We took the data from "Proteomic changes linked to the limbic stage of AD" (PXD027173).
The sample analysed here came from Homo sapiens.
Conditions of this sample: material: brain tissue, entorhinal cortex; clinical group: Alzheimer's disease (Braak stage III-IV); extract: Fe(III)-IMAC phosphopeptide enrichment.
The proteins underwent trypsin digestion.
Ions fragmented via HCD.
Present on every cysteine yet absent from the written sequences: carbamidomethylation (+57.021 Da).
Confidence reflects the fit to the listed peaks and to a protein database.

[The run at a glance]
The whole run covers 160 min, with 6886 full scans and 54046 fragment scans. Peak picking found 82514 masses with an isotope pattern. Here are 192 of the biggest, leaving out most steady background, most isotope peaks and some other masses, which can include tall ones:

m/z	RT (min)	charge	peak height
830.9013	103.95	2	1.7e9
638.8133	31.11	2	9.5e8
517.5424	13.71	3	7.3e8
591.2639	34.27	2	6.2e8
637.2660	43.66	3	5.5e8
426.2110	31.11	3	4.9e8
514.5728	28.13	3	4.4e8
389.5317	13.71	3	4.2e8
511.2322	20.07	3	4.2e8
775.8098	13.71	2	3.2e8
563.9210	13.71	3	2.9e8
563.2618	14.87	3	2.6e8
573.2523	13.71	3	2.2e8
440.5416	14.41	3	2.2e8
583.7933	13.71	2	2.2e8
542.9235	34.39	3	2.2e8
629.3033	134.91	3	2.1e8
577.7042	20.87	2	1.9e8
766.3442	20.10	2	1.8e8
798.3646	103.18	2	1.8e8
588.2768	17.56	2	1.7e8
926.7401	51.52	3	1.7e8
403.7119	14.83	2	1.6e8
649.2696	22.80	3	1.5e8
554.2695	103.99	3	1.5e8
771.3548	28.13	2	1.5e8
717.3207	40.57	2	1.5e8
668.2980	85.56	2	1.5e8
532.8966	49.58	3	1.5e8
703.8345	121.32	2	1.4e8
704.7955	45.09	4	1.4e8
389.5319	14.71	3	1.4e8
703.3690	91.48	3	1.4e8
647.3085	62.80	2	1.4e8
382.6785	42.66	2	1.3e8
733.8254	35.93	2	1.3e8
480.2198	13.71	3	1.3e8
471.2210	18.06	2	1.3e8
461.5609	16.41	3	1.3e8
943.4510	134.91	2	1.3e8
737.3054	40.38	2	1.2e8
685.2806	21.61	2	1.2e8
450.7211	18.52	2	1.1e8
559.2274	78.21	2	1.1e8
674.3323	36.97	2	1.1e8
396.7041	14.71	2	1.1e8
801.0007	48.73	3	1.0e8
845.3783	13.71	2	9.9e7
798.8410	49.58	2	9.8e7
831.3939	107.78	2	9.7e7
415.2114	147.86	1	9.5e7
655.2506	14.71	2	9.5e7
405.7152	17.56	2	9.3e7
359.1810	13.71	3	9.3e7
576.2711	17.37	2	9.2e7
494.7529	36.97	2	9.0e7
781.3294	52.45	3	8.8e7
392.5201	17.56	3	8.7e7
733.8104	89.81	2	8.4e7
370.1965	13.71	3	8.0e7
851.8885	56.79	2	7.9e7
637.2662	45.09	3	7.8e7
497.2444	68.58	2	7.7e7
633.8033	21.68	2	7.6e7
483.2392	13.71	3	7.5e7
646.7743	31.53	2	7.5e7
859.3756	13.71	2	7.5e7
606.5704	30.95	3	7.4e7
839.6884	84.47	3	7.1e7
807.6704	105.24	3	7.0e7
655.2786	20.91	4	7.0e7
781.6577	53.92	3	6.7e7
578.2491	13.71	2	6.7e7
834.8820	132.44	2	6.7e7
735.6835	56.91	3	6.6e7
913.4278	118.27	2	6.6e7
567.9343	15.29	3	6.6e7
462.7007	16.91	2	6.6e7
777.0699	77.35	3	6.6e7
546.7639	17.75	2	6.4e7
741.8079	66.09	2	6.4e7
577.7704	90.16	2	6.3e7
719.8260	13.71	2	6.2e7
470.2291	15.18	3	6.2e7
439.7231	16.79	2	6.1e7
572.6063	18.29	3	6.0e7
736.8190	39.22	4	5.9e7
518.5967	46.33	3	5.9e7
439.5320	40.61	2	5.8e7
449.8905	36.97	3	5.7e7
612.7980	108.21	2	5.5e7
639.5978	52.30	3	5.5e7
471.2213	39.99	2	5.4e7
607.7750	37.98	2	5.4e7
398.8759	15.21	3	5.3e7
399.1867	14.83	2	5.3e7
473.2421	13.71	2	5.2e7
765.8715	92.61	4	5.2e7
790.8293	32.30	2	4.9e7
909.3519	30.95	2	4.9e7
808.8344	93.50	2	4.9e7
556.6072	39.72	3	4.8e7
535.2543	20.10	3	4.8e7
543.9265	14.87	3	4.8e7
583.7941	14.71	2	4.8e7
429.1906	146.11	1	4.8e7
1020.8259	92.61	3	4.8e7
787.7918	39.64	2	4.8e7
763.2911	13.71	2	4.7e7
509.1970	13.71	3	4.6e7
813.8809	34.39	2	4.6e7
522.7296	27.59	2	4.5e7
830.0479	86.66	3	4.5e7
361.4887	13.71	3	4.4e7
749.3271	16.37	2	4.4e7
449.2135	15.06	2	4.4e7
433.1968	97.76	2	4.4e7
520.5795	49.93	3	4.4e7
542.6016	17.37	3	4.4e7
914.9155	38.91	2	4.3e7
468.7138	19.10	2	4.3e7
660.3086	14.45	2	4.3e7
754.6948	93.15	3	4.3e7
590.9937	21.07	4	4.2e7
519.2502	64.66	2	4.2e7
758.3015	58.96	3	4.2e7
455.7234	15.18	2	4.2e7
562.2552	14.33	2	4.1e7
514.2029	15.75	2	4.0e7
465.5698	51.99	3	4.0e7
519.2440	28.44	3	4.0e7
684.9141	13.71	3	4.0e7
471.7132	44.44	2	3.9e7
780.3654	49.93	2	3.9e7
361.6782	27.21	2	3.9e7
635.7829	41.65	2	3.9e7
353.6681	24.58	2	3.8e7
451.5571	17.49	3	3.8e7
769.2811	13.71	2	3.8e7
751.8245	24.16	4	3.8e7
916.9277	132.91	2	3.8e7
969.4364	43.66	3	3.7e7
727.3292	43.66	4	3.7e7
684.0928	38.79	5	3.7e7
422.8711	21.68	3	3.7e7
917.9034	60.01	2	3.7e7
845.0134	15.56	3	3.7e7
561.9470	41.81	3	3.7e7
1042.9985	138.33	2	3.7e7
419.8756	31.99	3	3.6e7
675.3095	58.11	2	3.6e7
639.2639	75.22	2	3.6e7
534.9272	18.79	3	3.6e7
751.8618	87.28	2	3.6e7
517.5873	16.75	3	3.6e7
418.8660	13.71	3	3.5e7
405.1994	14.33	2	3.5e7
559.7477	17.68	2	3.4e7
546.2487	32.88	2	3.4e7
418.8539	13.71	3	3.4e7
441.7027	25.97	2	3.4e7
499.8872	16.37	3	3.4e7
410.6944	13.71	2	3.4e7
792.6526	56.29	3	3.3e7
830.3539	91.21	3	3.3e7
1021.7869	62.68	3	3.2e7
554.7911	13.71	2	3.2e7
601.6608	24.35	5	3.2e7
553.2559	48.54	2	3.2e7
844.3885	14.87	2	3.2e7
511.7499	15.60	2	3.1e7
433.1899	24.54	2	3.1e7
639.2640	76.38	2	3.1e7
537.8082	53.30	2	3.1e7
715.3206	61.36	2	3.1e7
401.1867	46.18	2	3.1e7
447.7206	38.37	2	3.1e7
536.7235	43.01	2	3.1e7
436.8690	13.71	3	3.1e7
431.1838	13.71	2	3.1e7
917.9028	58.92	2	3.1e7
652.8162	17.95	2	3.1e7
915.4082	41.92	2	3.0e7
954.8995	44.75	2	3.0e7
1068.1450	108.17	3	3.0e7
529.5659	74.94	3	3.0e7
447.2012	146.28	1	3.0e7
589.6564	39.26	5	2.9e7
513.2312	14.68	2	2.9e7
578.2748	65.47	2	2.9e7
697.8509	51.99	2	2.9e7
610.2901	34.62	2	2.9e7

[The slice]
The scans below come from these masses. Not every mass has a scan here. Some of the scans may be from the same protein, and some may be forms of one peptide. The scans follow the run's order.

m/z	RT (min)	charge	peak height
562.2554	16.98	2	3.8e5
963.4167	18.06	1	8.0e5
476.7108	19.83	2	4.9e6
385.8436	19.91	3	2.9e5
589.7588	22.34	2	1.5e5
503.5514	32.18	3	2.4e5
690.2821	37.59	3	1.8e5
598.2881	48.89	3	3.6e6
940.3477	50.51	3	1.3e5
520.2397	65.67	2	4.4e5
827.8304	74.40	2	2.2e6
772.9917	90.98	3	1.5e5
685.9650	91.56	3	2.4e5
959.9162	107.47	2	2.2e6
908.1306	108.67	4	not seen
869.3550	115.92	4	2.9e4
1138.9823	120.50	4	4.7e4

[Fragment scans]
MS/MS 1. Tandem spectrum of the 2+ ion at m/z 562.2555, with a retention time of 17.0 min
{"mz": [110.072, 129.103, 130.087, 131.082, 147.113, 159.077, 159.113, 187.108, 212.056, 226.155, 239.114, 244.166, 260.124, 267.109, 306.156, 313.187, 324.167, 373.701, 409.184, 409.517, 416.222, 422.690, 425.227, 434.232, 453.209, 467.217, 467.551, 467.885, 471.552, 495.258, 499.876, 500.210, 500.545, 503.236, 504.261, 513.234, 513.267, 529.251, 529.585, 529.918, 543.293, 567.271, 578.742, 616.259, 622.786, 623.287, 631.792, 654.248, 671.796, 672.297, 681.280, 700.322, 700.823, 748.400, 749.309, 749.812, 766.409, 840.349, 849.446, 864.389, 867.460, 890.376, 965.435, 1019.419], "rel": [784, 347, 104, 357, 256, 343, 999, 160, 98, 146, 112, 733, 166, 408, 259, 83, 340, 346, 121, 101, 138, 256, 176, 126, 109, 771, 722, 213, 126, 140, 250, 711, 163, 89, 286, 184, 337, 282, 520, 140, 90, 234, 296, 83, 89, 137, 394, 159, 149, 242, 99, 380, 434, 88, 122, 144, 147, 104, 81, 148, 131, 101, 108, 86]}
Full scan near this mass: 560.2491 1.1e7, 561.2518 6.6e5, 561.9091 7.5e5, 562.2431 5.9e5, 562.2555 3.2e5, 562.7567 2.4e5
Top hit: SATS(ph)TSSFKK [20%] or SATST(ph)SSFKK [15%] or SATSTS(ph)SFKK [10%] or SATSTSS(ph)FKK [10%]
Positional isomers that this scan does not fully resolve.
Protein: Ceramide transfer protein (CERT1, Q9Y5P4), if the peptide is right
Identified fragments (top candidate): y1 147.113, y7 864.389, y8 965.435, b2 159.077, b3 260.124, y1-H2O 129.103, y1-NH3 130.087, y7-H3PO4 766.409, y8-H3PO4 867.460, y8-H3PO4²⁺ 434.232, a2 131.082, precursor-H3PO4²⁺ 513.267

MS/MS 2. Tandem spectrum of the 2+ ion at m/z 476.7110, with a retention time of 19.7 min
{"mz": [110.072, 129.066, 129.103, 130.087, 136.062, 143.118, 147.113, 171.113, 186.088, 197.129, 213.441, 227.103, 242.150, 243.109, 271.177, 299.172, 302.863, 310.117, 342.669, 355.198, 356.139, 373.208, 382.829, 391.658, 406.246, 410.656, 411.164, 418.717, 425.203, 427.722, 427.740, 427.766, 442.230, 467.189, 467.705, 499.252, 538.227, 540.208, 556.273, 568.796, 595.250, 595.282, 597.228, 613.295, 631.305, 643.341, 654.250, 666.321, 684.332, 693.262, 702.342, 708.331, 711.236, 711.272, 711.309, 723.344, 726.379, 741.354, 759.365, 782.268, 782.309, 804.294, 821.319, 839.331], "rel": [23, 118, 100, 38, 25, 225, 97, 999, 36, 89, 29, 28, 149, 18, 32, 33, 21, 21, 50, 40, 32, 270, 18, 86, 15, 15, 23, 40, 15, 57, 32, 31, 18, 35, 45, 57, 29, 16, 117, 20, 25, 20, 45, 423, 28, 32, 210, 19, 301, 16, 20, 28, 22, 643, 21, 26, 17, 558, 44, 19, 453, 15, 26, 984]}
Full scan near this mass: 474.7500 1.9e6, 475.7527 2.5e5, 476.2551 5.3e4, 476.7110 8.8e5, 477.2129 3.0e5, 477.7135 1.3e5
Top hit: LGAGGGS(ph)PEK [99%]
Protein: E3 ubiquitin-protein ligase CHIP (STUB1, Q9UNE7)
Identified fragments: y1 147.113, y3 373.208, y4 540.208, y5 597.228, y6 654.250, y7 711.272, y7²⁺ 356.139, y8 782.309, y8²⁺ 391.658, y9 839.331, b2 171.113, b3 242.150, b4 299.172, y1-H2O 129.103, y1-NH3 130.087, y3-H2O 355.198, y4-H3PO4 442.230, y5-H3PO4 499.252, y6-H3PO4 556.273, y7-H3PO4 613.295, y7-H2O 693.262, y8-H3PO4 684.332, y8-H3PO4²⁺ 342.669, y9-H3PO4 741.354, y9-H2O 821.319, y9-H2O²⁺ 411.164, b9-H3PO4 708.331, a2 143.118, a4 271.177, precursor-H3PO4²⁺ 427.722, precursor-H2O²⁺ 467.705, int(GA) 129.066, int(GAG) 186.088, int(PE) 227.103, int(GAGG) 243.109

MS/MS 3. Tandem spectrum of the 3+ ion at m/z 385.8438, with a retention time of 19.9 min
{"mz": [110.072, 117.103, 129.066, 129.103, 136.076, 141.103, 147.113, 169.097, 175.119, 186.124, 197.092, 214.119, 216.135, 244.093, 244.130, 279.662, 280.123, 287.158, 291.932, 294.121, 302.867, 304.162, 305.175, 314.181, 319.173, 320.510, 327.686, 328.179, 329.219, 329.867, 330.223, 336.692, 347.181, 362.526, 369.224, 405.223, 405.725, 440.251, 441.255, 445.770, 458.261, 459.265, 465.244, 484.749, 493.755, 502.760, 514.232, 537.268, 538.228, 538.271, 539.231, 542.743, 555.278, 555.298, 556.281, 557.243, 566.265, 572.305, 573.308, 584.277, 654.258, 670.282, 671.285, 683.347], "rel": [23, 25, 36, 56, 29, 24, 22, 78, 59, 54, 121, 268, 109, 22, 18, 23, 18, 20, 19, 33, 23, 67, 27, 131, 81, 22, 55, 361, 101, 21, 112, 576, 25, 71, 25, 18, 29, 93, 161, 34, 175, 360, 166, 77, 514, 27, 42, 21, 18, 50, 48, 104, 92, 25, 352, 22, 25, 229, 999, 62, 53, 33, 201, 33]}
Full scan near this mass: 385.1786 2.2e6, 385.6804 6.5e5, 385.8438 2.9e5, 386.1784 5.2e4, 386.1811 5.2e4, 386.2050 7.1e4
Top hit: AGSRLS(ph)AEER [90%]
Protein: Syntaxin-12 (STX12, Q86Y82)
Identified fragments: y1 175.119, y2 304.162, y8²⁺ 514.232, y9²⁺ 542.743, b2 129.066, y8-H3PO4²⁺ 465.244, y9-H3PO4²⁺ 493.755

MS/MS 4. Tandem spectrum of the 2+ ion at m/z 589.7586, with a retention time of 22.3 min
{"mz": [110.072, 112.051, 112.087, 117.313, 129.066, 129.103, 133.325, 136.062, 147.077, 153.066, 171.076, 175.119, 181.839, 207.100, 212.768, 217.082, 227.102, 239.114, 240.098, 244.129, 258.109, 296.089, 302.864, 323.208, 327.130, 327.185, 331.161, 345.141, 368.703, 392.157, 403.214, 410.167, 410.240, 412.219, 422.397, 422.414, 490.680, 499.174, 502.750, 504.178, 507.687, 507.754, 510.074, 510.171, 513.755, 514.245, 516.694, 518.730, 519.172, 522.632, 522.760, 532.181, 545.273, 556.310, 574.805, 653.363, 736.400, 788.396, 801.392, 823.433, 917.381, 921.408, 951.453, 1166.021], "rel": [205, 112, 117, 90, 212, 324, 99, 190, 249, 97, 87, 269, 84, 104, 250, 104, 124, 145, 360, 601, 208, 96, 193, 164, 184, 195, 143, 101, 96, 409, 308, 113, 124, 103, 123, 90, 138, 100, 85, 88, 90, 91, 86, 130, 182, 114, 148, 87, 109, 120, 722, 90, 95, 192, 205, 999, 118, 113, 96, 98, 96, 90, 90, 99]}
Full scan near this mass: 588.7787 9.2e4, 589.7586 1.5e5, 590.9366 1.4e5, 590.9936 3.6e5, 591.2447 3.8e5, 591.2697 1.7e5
Top hit: EQST(ph)PPKSPQ [99%]
Protein: La-related protein 4B (LARP4B, Q92615)
Identified fragments: y1 147.077, y2 244.129, y3 331.161, y5 556.310, y6 653.363, y6²⁺ 327.185, y8 921.408, b2 258.109, b3 345.141, y1-H2O 129.066, y2-NH3 227.102, y7-H3PO4 736.400, y7-H3PO4²⁺ 368.703, y8-H3PO4 823.433, y8-H3PO4²⁺ 412.219, b2-H2O 240.098, b3-H2O 327.130, b8-H2O 917.381, int(PPK) 323.208, int(PPKS) 410.240

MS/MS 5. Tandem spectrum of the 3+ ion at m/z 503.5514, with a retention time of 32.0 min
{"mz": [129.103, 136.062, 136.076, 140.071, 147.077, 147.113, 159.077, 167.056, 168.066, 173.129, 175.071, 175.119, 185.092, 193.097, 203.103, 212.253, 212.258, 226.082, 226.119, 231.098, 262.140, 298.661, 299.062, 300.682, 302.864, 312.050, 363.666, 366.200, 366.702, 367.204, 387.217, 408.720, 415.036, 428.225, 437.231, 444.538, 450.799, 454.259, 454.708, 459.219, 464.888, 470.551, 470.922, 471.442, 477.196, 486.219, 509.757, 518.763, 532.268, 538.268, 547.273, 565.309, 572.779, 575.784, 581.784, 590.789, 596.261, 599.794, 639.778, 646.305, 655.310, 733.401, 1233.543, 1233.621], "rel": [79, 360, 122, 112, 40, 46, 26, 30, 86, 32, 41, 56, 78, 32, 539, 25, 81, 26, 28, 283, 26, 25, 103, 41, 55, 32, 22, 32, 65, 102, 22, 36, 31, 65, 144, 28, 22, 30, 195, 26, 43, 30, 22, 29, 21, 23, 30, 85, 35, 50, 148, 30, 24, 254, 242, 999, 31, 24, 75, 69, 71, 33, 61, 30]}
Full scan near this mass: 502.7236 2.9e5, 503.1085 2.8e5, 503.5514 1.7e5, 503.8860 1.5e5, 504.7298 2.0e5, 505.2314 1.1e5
Top hit: TESGYGSES(ph)SLRR [50%] or TESGYGSESS(ph)LRR [45%] or TESGYGS(ph)ESSLRR [5%]
Positional isomers that this scan does not fully resolve.
Protein: Ceramide transfer protein (CERT1, Q9Y5P4)
Identified fragments (top candidate): y1 175.119, y8²⁺ 486.219, y10²⁺ 596.261, y11²⁺ 639.778, b2 231.098, y5-H3PO4²⁺ 300.682, y7-H3PO4²⁺ 408.720, y8-H3PO4²⁺ 437.231, y9-H3PO4²⁺ 518.763, y10-H3PO4²⁺ 547.273, y11-H3PO4²⁺ 590.789, y12-H3PO4²⁺ 655.310, a2 203.103, Y immonium 136.076

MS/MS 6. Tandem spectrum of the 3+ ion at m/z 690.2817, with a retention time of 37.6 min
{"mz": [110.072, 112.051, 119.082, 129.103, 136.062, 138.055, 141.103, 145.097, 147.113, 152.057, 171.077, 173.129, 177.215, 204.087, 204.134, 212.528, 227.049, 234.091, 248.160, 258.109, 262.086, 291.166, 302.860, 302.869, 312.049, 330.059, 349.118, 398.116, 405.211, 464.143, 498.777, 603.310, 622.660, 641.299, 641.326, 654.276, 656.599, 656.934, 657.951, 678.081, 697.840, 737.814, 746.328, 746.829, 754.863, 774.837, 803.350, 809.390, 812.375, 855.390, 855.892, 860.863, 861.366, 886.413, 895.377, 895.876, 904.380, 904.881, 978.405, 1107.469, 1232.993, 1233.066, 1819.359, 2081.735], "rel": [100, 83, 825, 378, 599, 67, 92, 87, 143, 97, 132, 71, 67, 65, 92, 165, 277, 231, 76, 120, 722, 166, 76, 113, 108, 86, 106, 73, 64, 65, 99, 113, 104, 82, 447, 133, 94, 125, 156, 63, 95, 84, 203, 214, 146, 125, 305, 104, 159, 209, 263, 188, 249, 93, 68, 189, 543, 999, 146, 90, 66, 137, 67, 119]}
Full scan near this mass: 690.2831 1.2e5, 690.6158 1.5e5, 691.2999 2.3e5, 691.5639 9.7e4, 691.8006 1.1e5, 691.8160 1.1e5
Top hit: TCSDGGPSSELAHS(ph)PTNSGK [99%]
Protein: Inactive tyrosine-protein kinase PRAG1 (PRAG1, Q86YV5)
Identified fragments: y1 147.113, y2 204.134, y3 291.166, y4 405.211, y6 603.310, y9 978.405, y14²⁺ 746.328, y15²⁺ 774.837, y16²⁺ 803.350, y17²⁺ 860.863, y18²⁺ 904.380, y19³⁺ 656.599, b2 262.086, b3 349.118, b4 464.143, y1-H2O 129.103, y8-H3PO4 809.390, y14-NH3²⁺ 737.814, y18-H3PO4²⁺ 855.390, y18-H2O²⁺ 895.377, a2 234.091, H immonium 110.072, y19³⁺ iso1 656.934, y14²⁺ iso1 746.829, y18-H3PO4²⁺ iso1 855.892, y17²⁺ iso1 861.366, y18²⁺ iso1 904.881

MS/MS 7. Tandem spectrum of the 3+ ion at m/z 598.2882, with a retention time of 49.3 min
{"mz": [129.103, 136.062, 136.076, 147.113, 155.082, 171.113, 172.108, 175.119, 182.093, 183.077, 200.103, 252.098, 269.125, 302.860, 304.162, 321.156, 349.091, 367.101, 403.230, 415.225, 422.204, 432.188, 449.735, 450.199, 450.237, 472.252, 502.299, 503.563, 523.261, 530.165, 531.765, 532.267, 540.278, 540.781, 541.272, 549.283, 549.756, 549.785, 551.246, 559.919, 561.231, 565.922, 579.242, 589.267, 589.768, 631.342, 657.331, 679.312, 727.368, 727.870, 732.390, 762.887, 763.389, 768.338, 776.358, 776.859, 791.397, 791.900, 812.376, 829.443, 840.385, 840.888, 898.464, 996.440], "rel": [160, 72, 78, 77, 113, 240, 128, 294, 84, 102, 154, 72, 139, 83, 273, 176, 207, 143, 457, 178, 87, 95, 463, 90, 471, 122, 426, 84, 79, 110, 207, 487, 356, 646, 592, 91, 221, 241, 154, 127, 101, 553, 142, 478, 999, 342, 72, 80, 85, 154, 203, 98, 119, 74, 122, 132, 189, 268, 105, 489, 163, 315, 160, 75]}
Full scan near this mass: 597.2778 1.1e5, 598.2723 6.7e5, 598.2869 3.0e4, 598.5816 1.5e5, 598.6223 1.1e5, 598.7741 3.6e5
Compared with scan 2, the neutral mass is about 840.44 Da heavier. The peaks in common include scan 2's b2 and y1. Shifted by that mass, divided by the ion's charge: that scan's y7²⁺ to 776.358 (y15²⁺ here).
Top hit: LGAGGGSPEKS(ph)PSAQELK [55%] or LGAGGGSPEKSPS(ph)AQELK [25%] or LGAGGGS(ph)PEKSPSAQELK [10%]
Positional isomers that this scan does not fully resolve.
Protein: E3 ubiquitin-protein ligase CHIP (STUB1, Q9UNE7)
Identified fragments (top candidate): y1 147.113, y15²⁺ 776.358, y17²⁺ 840.385, b2 171.113, y1-H2O 129.103, y10-H3PO4²⁺ 549.785, y10-H2O²⁺ 589.768, y15-H3PO4²⁺ 727.368, y16-H3PO4²⁺ 762.887, y17-H3PO4²⁺ 791.397, y16-H3PO4²⁺ iso1 763.389, y15²⁺ iso1 776.859, y17-H3PO4²⁺ iso1 791.900, y17²⁺ iso1 840.888

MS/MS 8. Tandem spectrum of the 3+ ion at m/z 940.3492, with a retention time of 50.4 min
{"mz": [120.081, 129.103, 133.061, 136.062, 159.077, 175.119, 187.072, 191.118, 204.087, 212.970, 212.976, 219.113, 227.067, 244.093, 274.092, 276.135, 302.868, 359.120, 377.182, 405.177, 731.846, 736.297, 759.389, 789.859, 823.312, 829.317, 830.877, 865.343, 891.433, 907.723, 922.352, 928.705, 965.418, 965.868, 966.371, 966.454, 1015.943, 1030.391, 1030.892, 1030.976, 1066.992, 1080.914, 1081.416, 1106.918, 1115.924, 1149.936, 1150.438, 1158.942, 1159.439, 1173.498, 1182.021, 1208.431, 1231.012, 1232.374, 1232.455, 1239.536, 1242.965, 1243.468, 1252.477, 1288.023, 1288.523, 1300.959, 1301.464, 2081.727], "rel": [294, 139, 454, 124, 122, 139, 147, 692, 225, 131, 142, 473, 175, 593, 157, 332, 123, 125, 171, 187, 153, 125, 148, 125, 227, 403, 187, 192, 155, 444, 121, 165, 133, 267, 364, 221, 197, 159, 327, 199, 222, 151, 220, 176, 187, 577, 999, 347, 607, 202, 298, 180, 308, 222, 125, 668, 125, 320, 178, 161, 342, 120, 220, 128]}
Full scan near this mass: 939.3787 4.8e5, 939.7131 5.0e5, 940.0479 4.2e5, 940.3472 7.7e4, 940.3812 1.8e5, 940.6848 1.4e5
Top hit: AFGESS(ph)TESDEEEEEGCGHTHCVR [55%] or AFGES(ph)STESDEEEEEGCGHTHCVR [30%]
Positional isomers that this scan does not fully resolve.
Protein: E3 ubiquitin-protein ligase PPP1R11 (PPP1R11, O60927)
Identified fragments (top candidate): y1 175.119, y15²⁺ 922.352, y16²⁺ 965.868, y17²⁺ 1030.391, y18²⁺ 1080.914, y22²⁺ 1300.959, b2 219.113, b3 276.135, b4 405.177, y20-H3PO4²⁺ 1158.942, a2 191.118, a4 377.182, F immonium 120.081, y16²⁺ iso1 966.371, y17²⁺ iso1 1030.892, y18²⁺ iso1 1081.416, y20-H3PO4²⁺ iso1 1159.439, y22²⁺ iso1 1301.464

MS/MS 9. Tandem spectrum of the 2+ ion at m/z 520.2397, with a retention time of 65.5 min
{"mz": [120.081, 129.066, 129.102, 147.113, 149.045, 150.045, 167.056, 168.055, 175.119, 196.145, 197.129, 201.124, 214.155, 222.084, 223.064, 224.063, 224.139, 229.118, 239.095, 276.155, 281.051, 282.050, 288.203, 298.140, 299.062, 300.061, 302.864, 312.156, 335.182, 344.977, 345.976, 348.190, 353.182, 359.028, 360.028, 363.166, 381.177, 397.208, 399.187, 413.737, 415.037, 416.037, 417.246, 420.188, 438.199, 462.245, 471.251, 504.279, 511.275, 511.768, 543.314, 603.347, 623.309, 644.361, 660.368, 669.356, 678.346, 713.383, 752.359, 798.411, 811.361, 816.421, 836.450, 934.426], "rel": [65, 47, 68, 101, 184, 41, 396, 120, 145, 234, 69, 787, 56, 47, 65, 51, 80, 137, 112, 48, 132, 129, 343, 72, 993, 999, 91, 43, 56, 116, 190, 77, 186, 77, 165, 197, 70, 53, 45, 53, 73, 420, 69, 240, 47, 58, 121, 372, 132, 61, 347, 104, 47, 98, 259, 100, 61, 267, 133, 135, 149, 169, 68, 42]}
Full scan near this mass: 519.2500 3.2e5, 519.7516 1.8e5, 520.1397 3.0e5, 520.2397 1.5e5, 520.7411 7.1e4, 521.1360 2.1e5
Top hit: DLS(ph)TPGLEK [95%]
Protein: Microtubule-associated protein 1B (MAP1B, P46821)
Identified fragments: y1 147.113, y2 276.155, y5 543.314, y6 644.361, y7 811.361, b2 229.118, y1-H2O 129.102, y7-H3PO4 713.383, y8-H3PO4²⁺ 413.737, b3-H3PO4 298.140, b4-H3PO4 399.187, a2 201.124, precursor-H3PO4²⁺ 471.251, int(PGLE) 397.208

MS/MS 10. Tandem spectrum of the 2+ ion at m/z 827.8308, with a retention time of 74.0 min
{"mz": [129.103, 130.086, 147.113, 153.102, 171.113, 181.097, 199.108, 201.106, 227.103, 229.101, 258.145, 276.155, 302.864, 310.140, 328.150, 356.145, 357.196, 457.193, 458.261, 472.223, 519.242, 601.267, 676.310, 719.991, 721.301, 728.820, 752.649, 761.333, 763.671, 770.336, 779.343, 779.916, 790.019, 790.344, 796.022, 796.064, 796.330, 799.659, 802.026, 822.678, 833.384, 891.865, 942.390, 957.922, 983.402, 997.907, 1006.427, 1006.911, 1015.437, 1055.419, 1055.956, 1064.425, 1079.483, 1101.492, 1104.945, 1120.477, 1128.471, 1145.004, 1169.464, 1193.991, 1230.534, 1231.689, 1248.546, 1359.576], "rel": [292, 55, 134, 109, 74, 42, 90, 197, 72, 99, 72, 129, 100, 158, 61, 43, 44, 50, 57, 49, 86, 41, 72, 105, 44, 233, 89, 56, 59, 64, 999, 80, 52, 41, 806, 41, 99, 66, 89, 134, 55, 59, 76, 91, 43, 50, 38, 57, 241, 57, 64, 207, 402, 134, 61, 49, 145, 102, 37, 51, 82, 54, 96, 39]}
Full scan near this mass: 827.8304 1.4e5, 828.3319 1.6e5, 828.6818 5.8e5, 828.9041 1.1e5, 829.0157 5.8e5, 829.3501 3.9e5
Top hit: TPEEGGYSYDIS(ph)EK [75%] or TPEEGGYS(ph)YDISEK [10%]
Positional isomers that this scan does not fully resolve.
Protein: Microtubule-associated protein 1B (MAP1B, P46821)
Identified fragments (top candidate): y1 147.113, y2 276.155, b2 199.108, b3 328.150, b4 457.193, y1-H2O 129.103, y1-NH3 130.086, y2-H2O 258.145, y4-H3PO4 458.261, b2-H2O 181.097, b3-H2O 310.140, a2 171.113

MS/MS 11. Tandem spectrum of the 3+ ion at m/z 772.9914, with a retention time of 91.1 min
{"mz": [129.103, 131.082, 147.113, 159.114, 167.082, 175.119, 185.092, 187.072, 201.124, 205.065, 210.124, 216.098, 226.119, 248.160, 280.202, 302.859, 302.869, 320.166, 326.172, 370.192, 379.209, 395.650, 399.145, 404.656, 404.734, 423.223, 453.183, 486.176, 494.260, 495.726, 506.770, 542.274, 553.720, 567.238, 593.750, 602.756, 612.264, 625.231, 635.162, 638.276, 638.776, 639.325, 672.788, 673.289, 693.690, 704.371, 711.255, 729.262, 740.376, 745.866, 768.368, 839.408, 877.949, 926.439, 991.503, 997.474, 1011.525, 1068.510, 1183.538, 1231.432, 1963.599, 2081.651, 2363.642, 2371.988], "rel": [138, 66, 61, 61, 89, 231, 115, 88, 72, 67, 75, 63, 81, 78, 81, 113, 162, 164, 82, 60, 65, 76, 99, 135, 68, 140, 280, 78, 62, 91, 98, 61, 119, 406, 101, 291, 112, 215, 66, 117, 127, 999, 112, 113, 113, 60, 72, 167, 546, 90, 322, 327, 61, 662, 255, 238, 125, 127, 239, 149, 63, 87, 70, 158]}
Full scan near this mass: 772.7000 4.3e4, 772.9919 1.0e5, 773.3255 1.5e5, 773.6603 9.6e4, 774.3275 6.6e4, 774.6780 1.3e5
Top hit: TCHSSSS(ph)PPIDAASAEPYGFR [55%] or TCHSS(ph)SSPPIDAASAEPYGFR [25%] or TCHSSS(ph)SPPIDAASAEPYGFR [10%]
Positional isomers that this scan does not fully resolve.
Protein: Microtubule-associated protein 1B (MAP1B, P46821)
Identified fragments (top candidate): y1 175.119, y3 379.209, y4 542.274, y5 639.325, y5²⁺ 320.166, y6 768.368, y7 839.408, y8 926.439, y9 997.474, y10 1068.510, y11 1183.538, y14²⁺ 745.866, b3 399.145, b4 486.176, b11²⁺ 625.231, b7-H3PO4 729.262, int(DA) 187.072, int(PID) 326.172, int(PPID) 423.223, int(PPIDA) 494.260

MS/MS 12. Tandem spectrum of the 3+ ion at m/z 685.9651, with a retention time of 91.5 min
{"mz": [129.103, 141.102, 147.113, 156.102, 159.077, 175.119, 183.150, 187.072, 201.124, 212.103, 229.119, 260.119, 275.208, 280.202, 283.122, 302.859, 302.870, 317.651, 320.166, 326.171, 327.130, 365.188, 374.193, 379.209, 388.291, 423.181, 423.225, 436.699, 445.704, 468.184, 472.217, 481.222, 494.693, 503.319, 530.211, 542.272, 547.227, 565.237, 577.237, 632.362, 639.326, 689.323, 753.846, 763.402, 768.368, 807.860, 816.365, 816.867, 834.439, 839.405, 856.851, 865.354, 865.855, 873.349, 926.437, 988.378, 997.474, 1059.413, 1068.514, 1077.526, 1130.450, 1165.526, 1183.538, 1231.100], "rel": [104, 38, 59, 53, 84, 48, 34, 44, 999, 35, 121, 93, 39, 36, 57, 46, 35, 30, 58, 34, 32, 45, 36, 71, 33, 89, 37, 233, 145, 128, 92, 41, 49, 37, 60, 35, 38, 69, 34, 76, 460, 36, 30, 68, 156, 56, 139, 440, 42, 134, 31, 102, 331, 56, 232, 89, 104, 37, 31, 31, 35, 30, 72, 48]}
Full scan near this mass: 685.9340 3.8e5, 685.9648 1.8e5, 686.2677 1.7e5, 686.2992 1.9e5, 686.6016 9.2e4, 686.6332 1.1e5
Top hit: HSSSS(ph)PPIDAASAEPYGFR [70%] or HSSS(ph)SPPIDAASAEPYGFR [15%] or HS(ph)SSSPPIDAASAEPYGFR [10%] or HSS(ph)SSPPIDAASAEPYGFR [5%]
Positional isomers that this scan does not fully resolve.
Protein: Microtubule-associated protein 1B (MAP1B, P46821)
Identified fragments (top candidate): y1 175.119, y3 379.209, y4 542.272, y5 639.326, y5²⁺ 320.166, y6 768.368, y7 839.405, y8 926.437, y9 997.474, y10 1068.514, y11 1183.538, b8 873.349, b9 988.378, b9²⁺ 494.693, b10 1059.413, b10²⁺ 530.211, b11 1130.450, y11-H2O 1165.526, b5-H3PO4 468.184, b6-H3PO4 565.237, b6-H3PO4²⁺ 283.122, b9-H3PO4²⁺ 445.704, b10-H3PO4²⁺ 481.222, int(PID) 326.171, int(PPID) 423.225

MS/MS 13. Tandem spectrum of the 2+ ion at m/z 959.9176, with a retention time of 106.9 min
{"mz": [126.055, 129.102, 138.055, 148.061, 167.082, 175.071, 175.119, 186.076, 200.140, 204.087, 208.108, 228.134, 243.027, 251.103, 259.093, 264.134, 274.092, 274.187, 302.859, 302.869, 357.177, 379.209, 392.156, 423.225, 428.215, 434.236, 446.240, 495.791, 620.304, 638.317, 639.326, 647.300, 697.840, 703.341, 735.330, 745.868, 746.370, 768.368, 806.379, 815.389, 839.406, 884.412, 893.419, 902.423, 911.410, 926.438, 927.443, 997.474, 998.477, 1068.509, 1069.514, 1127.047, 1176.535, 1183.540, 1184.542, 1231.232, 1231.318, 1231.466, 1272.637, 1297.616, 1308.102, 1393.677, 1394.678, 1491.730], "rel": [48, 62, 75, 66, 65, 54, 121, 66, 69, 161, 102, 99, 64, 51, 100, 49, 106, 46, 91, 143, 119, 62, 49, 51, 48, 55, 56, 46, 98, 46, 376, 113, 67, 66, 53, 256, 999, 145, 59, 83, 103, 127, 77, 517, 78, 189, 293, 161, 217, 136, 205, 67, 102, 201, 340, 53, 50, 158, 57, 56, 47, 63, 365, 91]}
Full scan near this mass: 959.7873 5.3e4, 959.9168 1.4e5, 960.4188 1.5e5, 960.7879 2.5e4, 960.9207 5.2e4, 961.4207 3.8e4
Top hit: SSSS(ph)PPIDAASAEPYGFR [80%] or SSS(ph)SPPIDAASAEPYGFR [15%]
Positional isomers that this scan does not fully resolve.
Protein: Microtubule-associated protein 1B (MAP1B, P46821)
Identified fragments (top candidate): y1 175.119, y3 379.209, y5 639.326, y6 768.368, y7 839.406, y8 926.438, y9 997.474, y10 1068.509, y11 1183.540, y13 1393.677, y14²⁺ 745.868, b2 175.071, b7-H3PO4 638.317, int(PPID) 423.225

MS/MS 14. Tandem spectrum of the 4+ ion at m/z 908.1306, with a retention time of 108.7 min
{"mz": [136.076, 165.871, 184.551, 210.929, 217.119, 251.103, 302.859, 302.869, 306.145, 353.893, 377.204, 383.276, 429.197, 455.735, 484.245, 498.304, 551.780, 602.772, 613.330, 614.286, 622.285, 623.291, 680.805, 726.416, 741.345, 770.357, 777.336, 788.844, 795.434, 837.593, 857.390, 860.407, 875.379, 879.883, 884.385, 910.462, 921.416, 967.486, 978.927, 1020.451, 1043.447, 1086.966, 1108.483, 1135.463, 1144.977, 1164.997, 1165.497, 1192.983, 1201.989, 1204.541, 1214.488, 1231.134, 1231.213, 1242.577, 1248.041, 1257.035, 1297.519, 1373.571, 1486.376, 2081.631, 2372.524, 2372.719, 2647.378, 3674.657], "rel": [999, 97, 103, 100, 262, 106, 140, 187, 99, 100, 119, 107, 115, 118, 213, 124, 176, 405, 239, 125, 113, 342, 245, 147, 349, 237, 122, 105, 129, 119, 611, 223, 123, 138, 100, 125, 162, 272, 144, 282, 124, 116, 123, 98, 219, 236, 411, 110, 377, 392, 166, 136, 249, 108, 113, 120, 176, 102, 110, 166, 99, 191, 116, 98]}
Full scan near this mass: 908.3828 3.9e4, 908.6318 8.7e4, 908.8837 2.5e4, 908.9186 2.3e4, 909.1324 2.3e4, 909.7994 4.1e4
Top hit: RLLDDISNGYDDS(ph)EDGGHTLGDPSYSYETTEK [45%] or RLLDDISNGY(ph)DDSEDGGHTLGDPSYSYETTEK [40%]
Positional isomers that this scan does not fully resolve.
Protein: Microtubule-associated protein 1B (MAP1B, P46821)
Identified fragments (top candidate): y3 377.204, y6 770.357, y7 857.390, y7²⁺ 429.197, y8 1020.451, y10 1204.541, y10²⁺ 602.772, y17²⁺ 921.416, y18²⁺ 978.927, y19²⁺ 1043.447, b3 383.276, b4 498.304, b5 613.330, b6 726.416, y16-NH3²⁺ 884.385, y21-H3PO4²⁺ 1135.463, y22-H3PO4²⁺ 1192.983, b7-H2O 795.434, b8-NH3 910.462, b8-NH3²⁺ 455.735, b9-NH3 967.486, b9-NH3²⁺ 484.245, b11-NH3²⁺ 623.291, b12-NH3²⁺ 680.805, int(SY) 251.103, Y immonium 136.076

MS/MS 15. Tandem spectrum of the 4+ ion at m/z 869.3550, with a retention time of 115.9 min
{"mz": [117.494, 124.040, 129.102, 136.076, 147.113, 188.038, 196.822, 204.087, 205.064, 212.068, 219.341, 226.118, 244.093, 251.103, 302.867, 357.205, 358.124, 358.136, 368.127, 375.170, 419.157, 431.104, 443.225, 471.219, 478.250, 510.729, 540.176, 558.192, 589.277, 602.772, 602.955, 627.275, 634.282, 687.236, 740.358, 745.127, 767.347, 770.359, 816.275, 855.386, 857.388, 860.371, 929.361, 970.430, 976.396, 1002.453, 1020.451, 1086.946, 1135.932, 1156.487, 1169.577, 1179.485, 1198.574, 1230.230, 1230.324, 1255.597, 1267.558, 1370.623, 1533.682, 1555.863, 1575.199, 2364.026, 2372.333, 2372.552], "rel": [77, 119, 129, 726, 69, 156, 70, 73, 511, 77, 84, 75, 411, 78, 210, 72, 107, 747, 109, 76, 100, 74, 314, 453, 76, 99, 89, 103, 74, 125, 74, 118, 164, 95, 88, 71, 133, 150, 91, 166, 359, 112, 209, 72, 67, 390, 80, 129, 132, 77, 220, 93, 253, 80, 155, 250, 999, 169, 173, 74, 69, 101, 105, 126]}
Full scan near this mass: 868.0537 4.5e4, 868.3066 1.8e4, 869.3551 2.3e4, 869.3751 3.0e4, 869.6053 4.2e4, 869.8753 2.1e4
Top hit: LLDDIS(ph)N(deam)GYDDSEDGGHTLGDPSYSYETTEK [55%]
Protein: Microtubule-associated protein 1B (MAP1B, P46821), if the peptide is right
Identified fragments: y1 147.113, y4 478.250, y6 770.359, y7 857.388, y8 1020.451, y8²⁺ 510.729, y10²⁺ 602.772, b21²⁺ 1135.932, y1-H2O 129.102, y5-H2O 589.277, y15-H2O²⁺ 855.386, Y immonium 136.076

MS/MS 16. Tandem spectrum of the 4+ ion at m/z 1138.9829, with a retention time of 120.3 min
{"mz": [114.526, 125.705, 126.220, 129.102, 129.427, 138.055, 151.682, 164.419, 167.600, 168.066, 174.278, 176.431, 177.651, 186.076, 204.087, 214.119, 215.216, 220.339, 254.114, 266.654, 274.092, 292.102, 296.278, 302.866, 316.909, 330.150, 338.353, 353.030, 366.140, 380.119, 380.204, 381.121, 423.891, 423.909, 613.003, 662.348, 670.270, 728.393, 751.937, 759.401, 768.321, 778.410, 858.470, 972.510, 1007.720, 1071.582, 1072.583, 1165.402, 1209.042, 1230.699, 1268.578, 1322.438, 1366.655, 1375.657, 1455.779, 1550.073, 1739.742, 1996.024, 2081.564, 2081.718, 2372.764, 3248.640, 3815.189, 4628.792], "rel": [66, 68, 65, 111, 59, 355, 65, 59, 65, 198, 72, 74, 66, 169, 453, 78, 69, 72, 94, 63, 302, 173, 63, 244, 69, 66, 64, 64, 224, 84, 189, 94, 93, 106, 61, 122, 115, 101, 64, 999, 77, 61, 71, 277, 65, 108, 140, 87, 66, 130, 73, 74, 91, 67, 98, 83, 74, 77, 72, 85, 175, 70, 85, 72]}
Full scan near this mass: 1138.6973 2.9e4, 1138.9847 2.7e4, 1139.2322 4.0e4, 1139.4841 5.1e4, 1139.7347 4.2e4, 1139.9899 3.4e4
Top hit: GEKDETEY(ph)EYSGSEEEEEEVPEQEGEPSSIVNVPGESTLR [30%] or GEKDETEYEY(ph)SGSEEEEEEVPEQEGEPSSIVNVPGESTLR [20%] or GEKDETEYEYS(ph)GSEEEEEEVPEQEGEPSSIVNVPGESTLR [5%]
Positional isomers that this scan does not fully resolve.
Protein: Mitogen-activated protein kinase kinase kinase kinase 4 (MAP4K4, O95819), if the peptide is right
Identified fragments (top candidate): y6 662.348, y7 759.401, y7²⁺ 380.204, y8 858.470, y9 972.510, y10 1071.582, y14 1455.779, y14²⁺ 728.393, b19²⁺ 1165.402, int(PEQEGE) 670.270, y10 iso1 1072.583

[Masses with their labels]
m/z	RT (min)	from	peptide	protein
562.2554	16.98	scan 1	SATS(ph)TSSFKK (only a guess)	CERT1, if the peptide is right
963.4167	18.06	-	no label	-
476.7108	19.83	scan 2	LGAGGGS(ph)PEK	STUB1
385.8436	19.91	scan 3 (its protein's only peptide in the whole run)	AGSRLS(ph)AEER	STX12 (rests on one peptide)
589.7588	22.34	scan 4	EQST(ph)PPKSPQ	LARP4B
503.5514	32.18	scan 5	TESGYGSES(ph)SLRR (site uncertain)	CERT1
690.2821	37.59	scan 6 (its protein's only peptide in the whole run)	TCSDGGPSSELAHS(ph)PTNSGK	PRAG1 (rests on one peptide)
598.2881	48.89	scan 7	LGAGGGSPEKS(ph)PSAQELK (site uncertain)	STUB1
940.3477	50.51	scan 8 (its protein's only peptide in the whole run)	AFGESS(ph)TESDEEEEEGCGHTHCVR (site uncertain)	PPP1R11 (rests on one peptide)
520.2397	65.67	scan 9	DLS(ph)TPGLEK	MAP1B
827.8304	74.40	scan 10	TPEEGGYSYDIS(ph)EK (site uncertain)	MAP1B
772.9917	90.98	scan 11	TCHSSSS(ph)PPIDAASAEPYGFR (site uncertain)	MAP1B
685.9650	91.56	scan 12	HSSSS(ph)PPIDAASAEPYGFR (site uncertain)	MAP1B
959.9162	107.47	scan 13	SSSS(ph)PPIDAASAEPYGFR (site uncertain)	MAP1B
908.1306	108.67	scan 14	RLLDDISNGYDDS(ph)EDGGHTLGDPSYSYETTEK (site uncertain)	MAP1B
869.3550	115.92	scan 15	LLDDIS(ph)N(deam)GYDDSEDGGHTLGDPSYSYETTEK (uncertain)	MAP1B, if the peptide is right
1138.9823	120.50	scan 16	GEKDETEY(ph)EYSGSEEEEEEVPEQEGEPSSIVNVPGESTLR (only a guess)	MAP4K4, if the peptide is right

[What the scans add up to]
- Scans 2 and 7: 2 peptides of E3 ubiquitin-protein ligase CHIP (STUB1, Q9UNE7). These scans cover residues 13-30 of its 303 residues.
- Scans 9, 10, 11, 12, 13 and 14: 6 peptides of Microtubule-associated protein 1B (MAP1B, P46821). These scans cover residues 1813-1833, 1850-1858, 1949-1962 and 1982-2013 of its 2468 residues. Scan 15 may belong here too.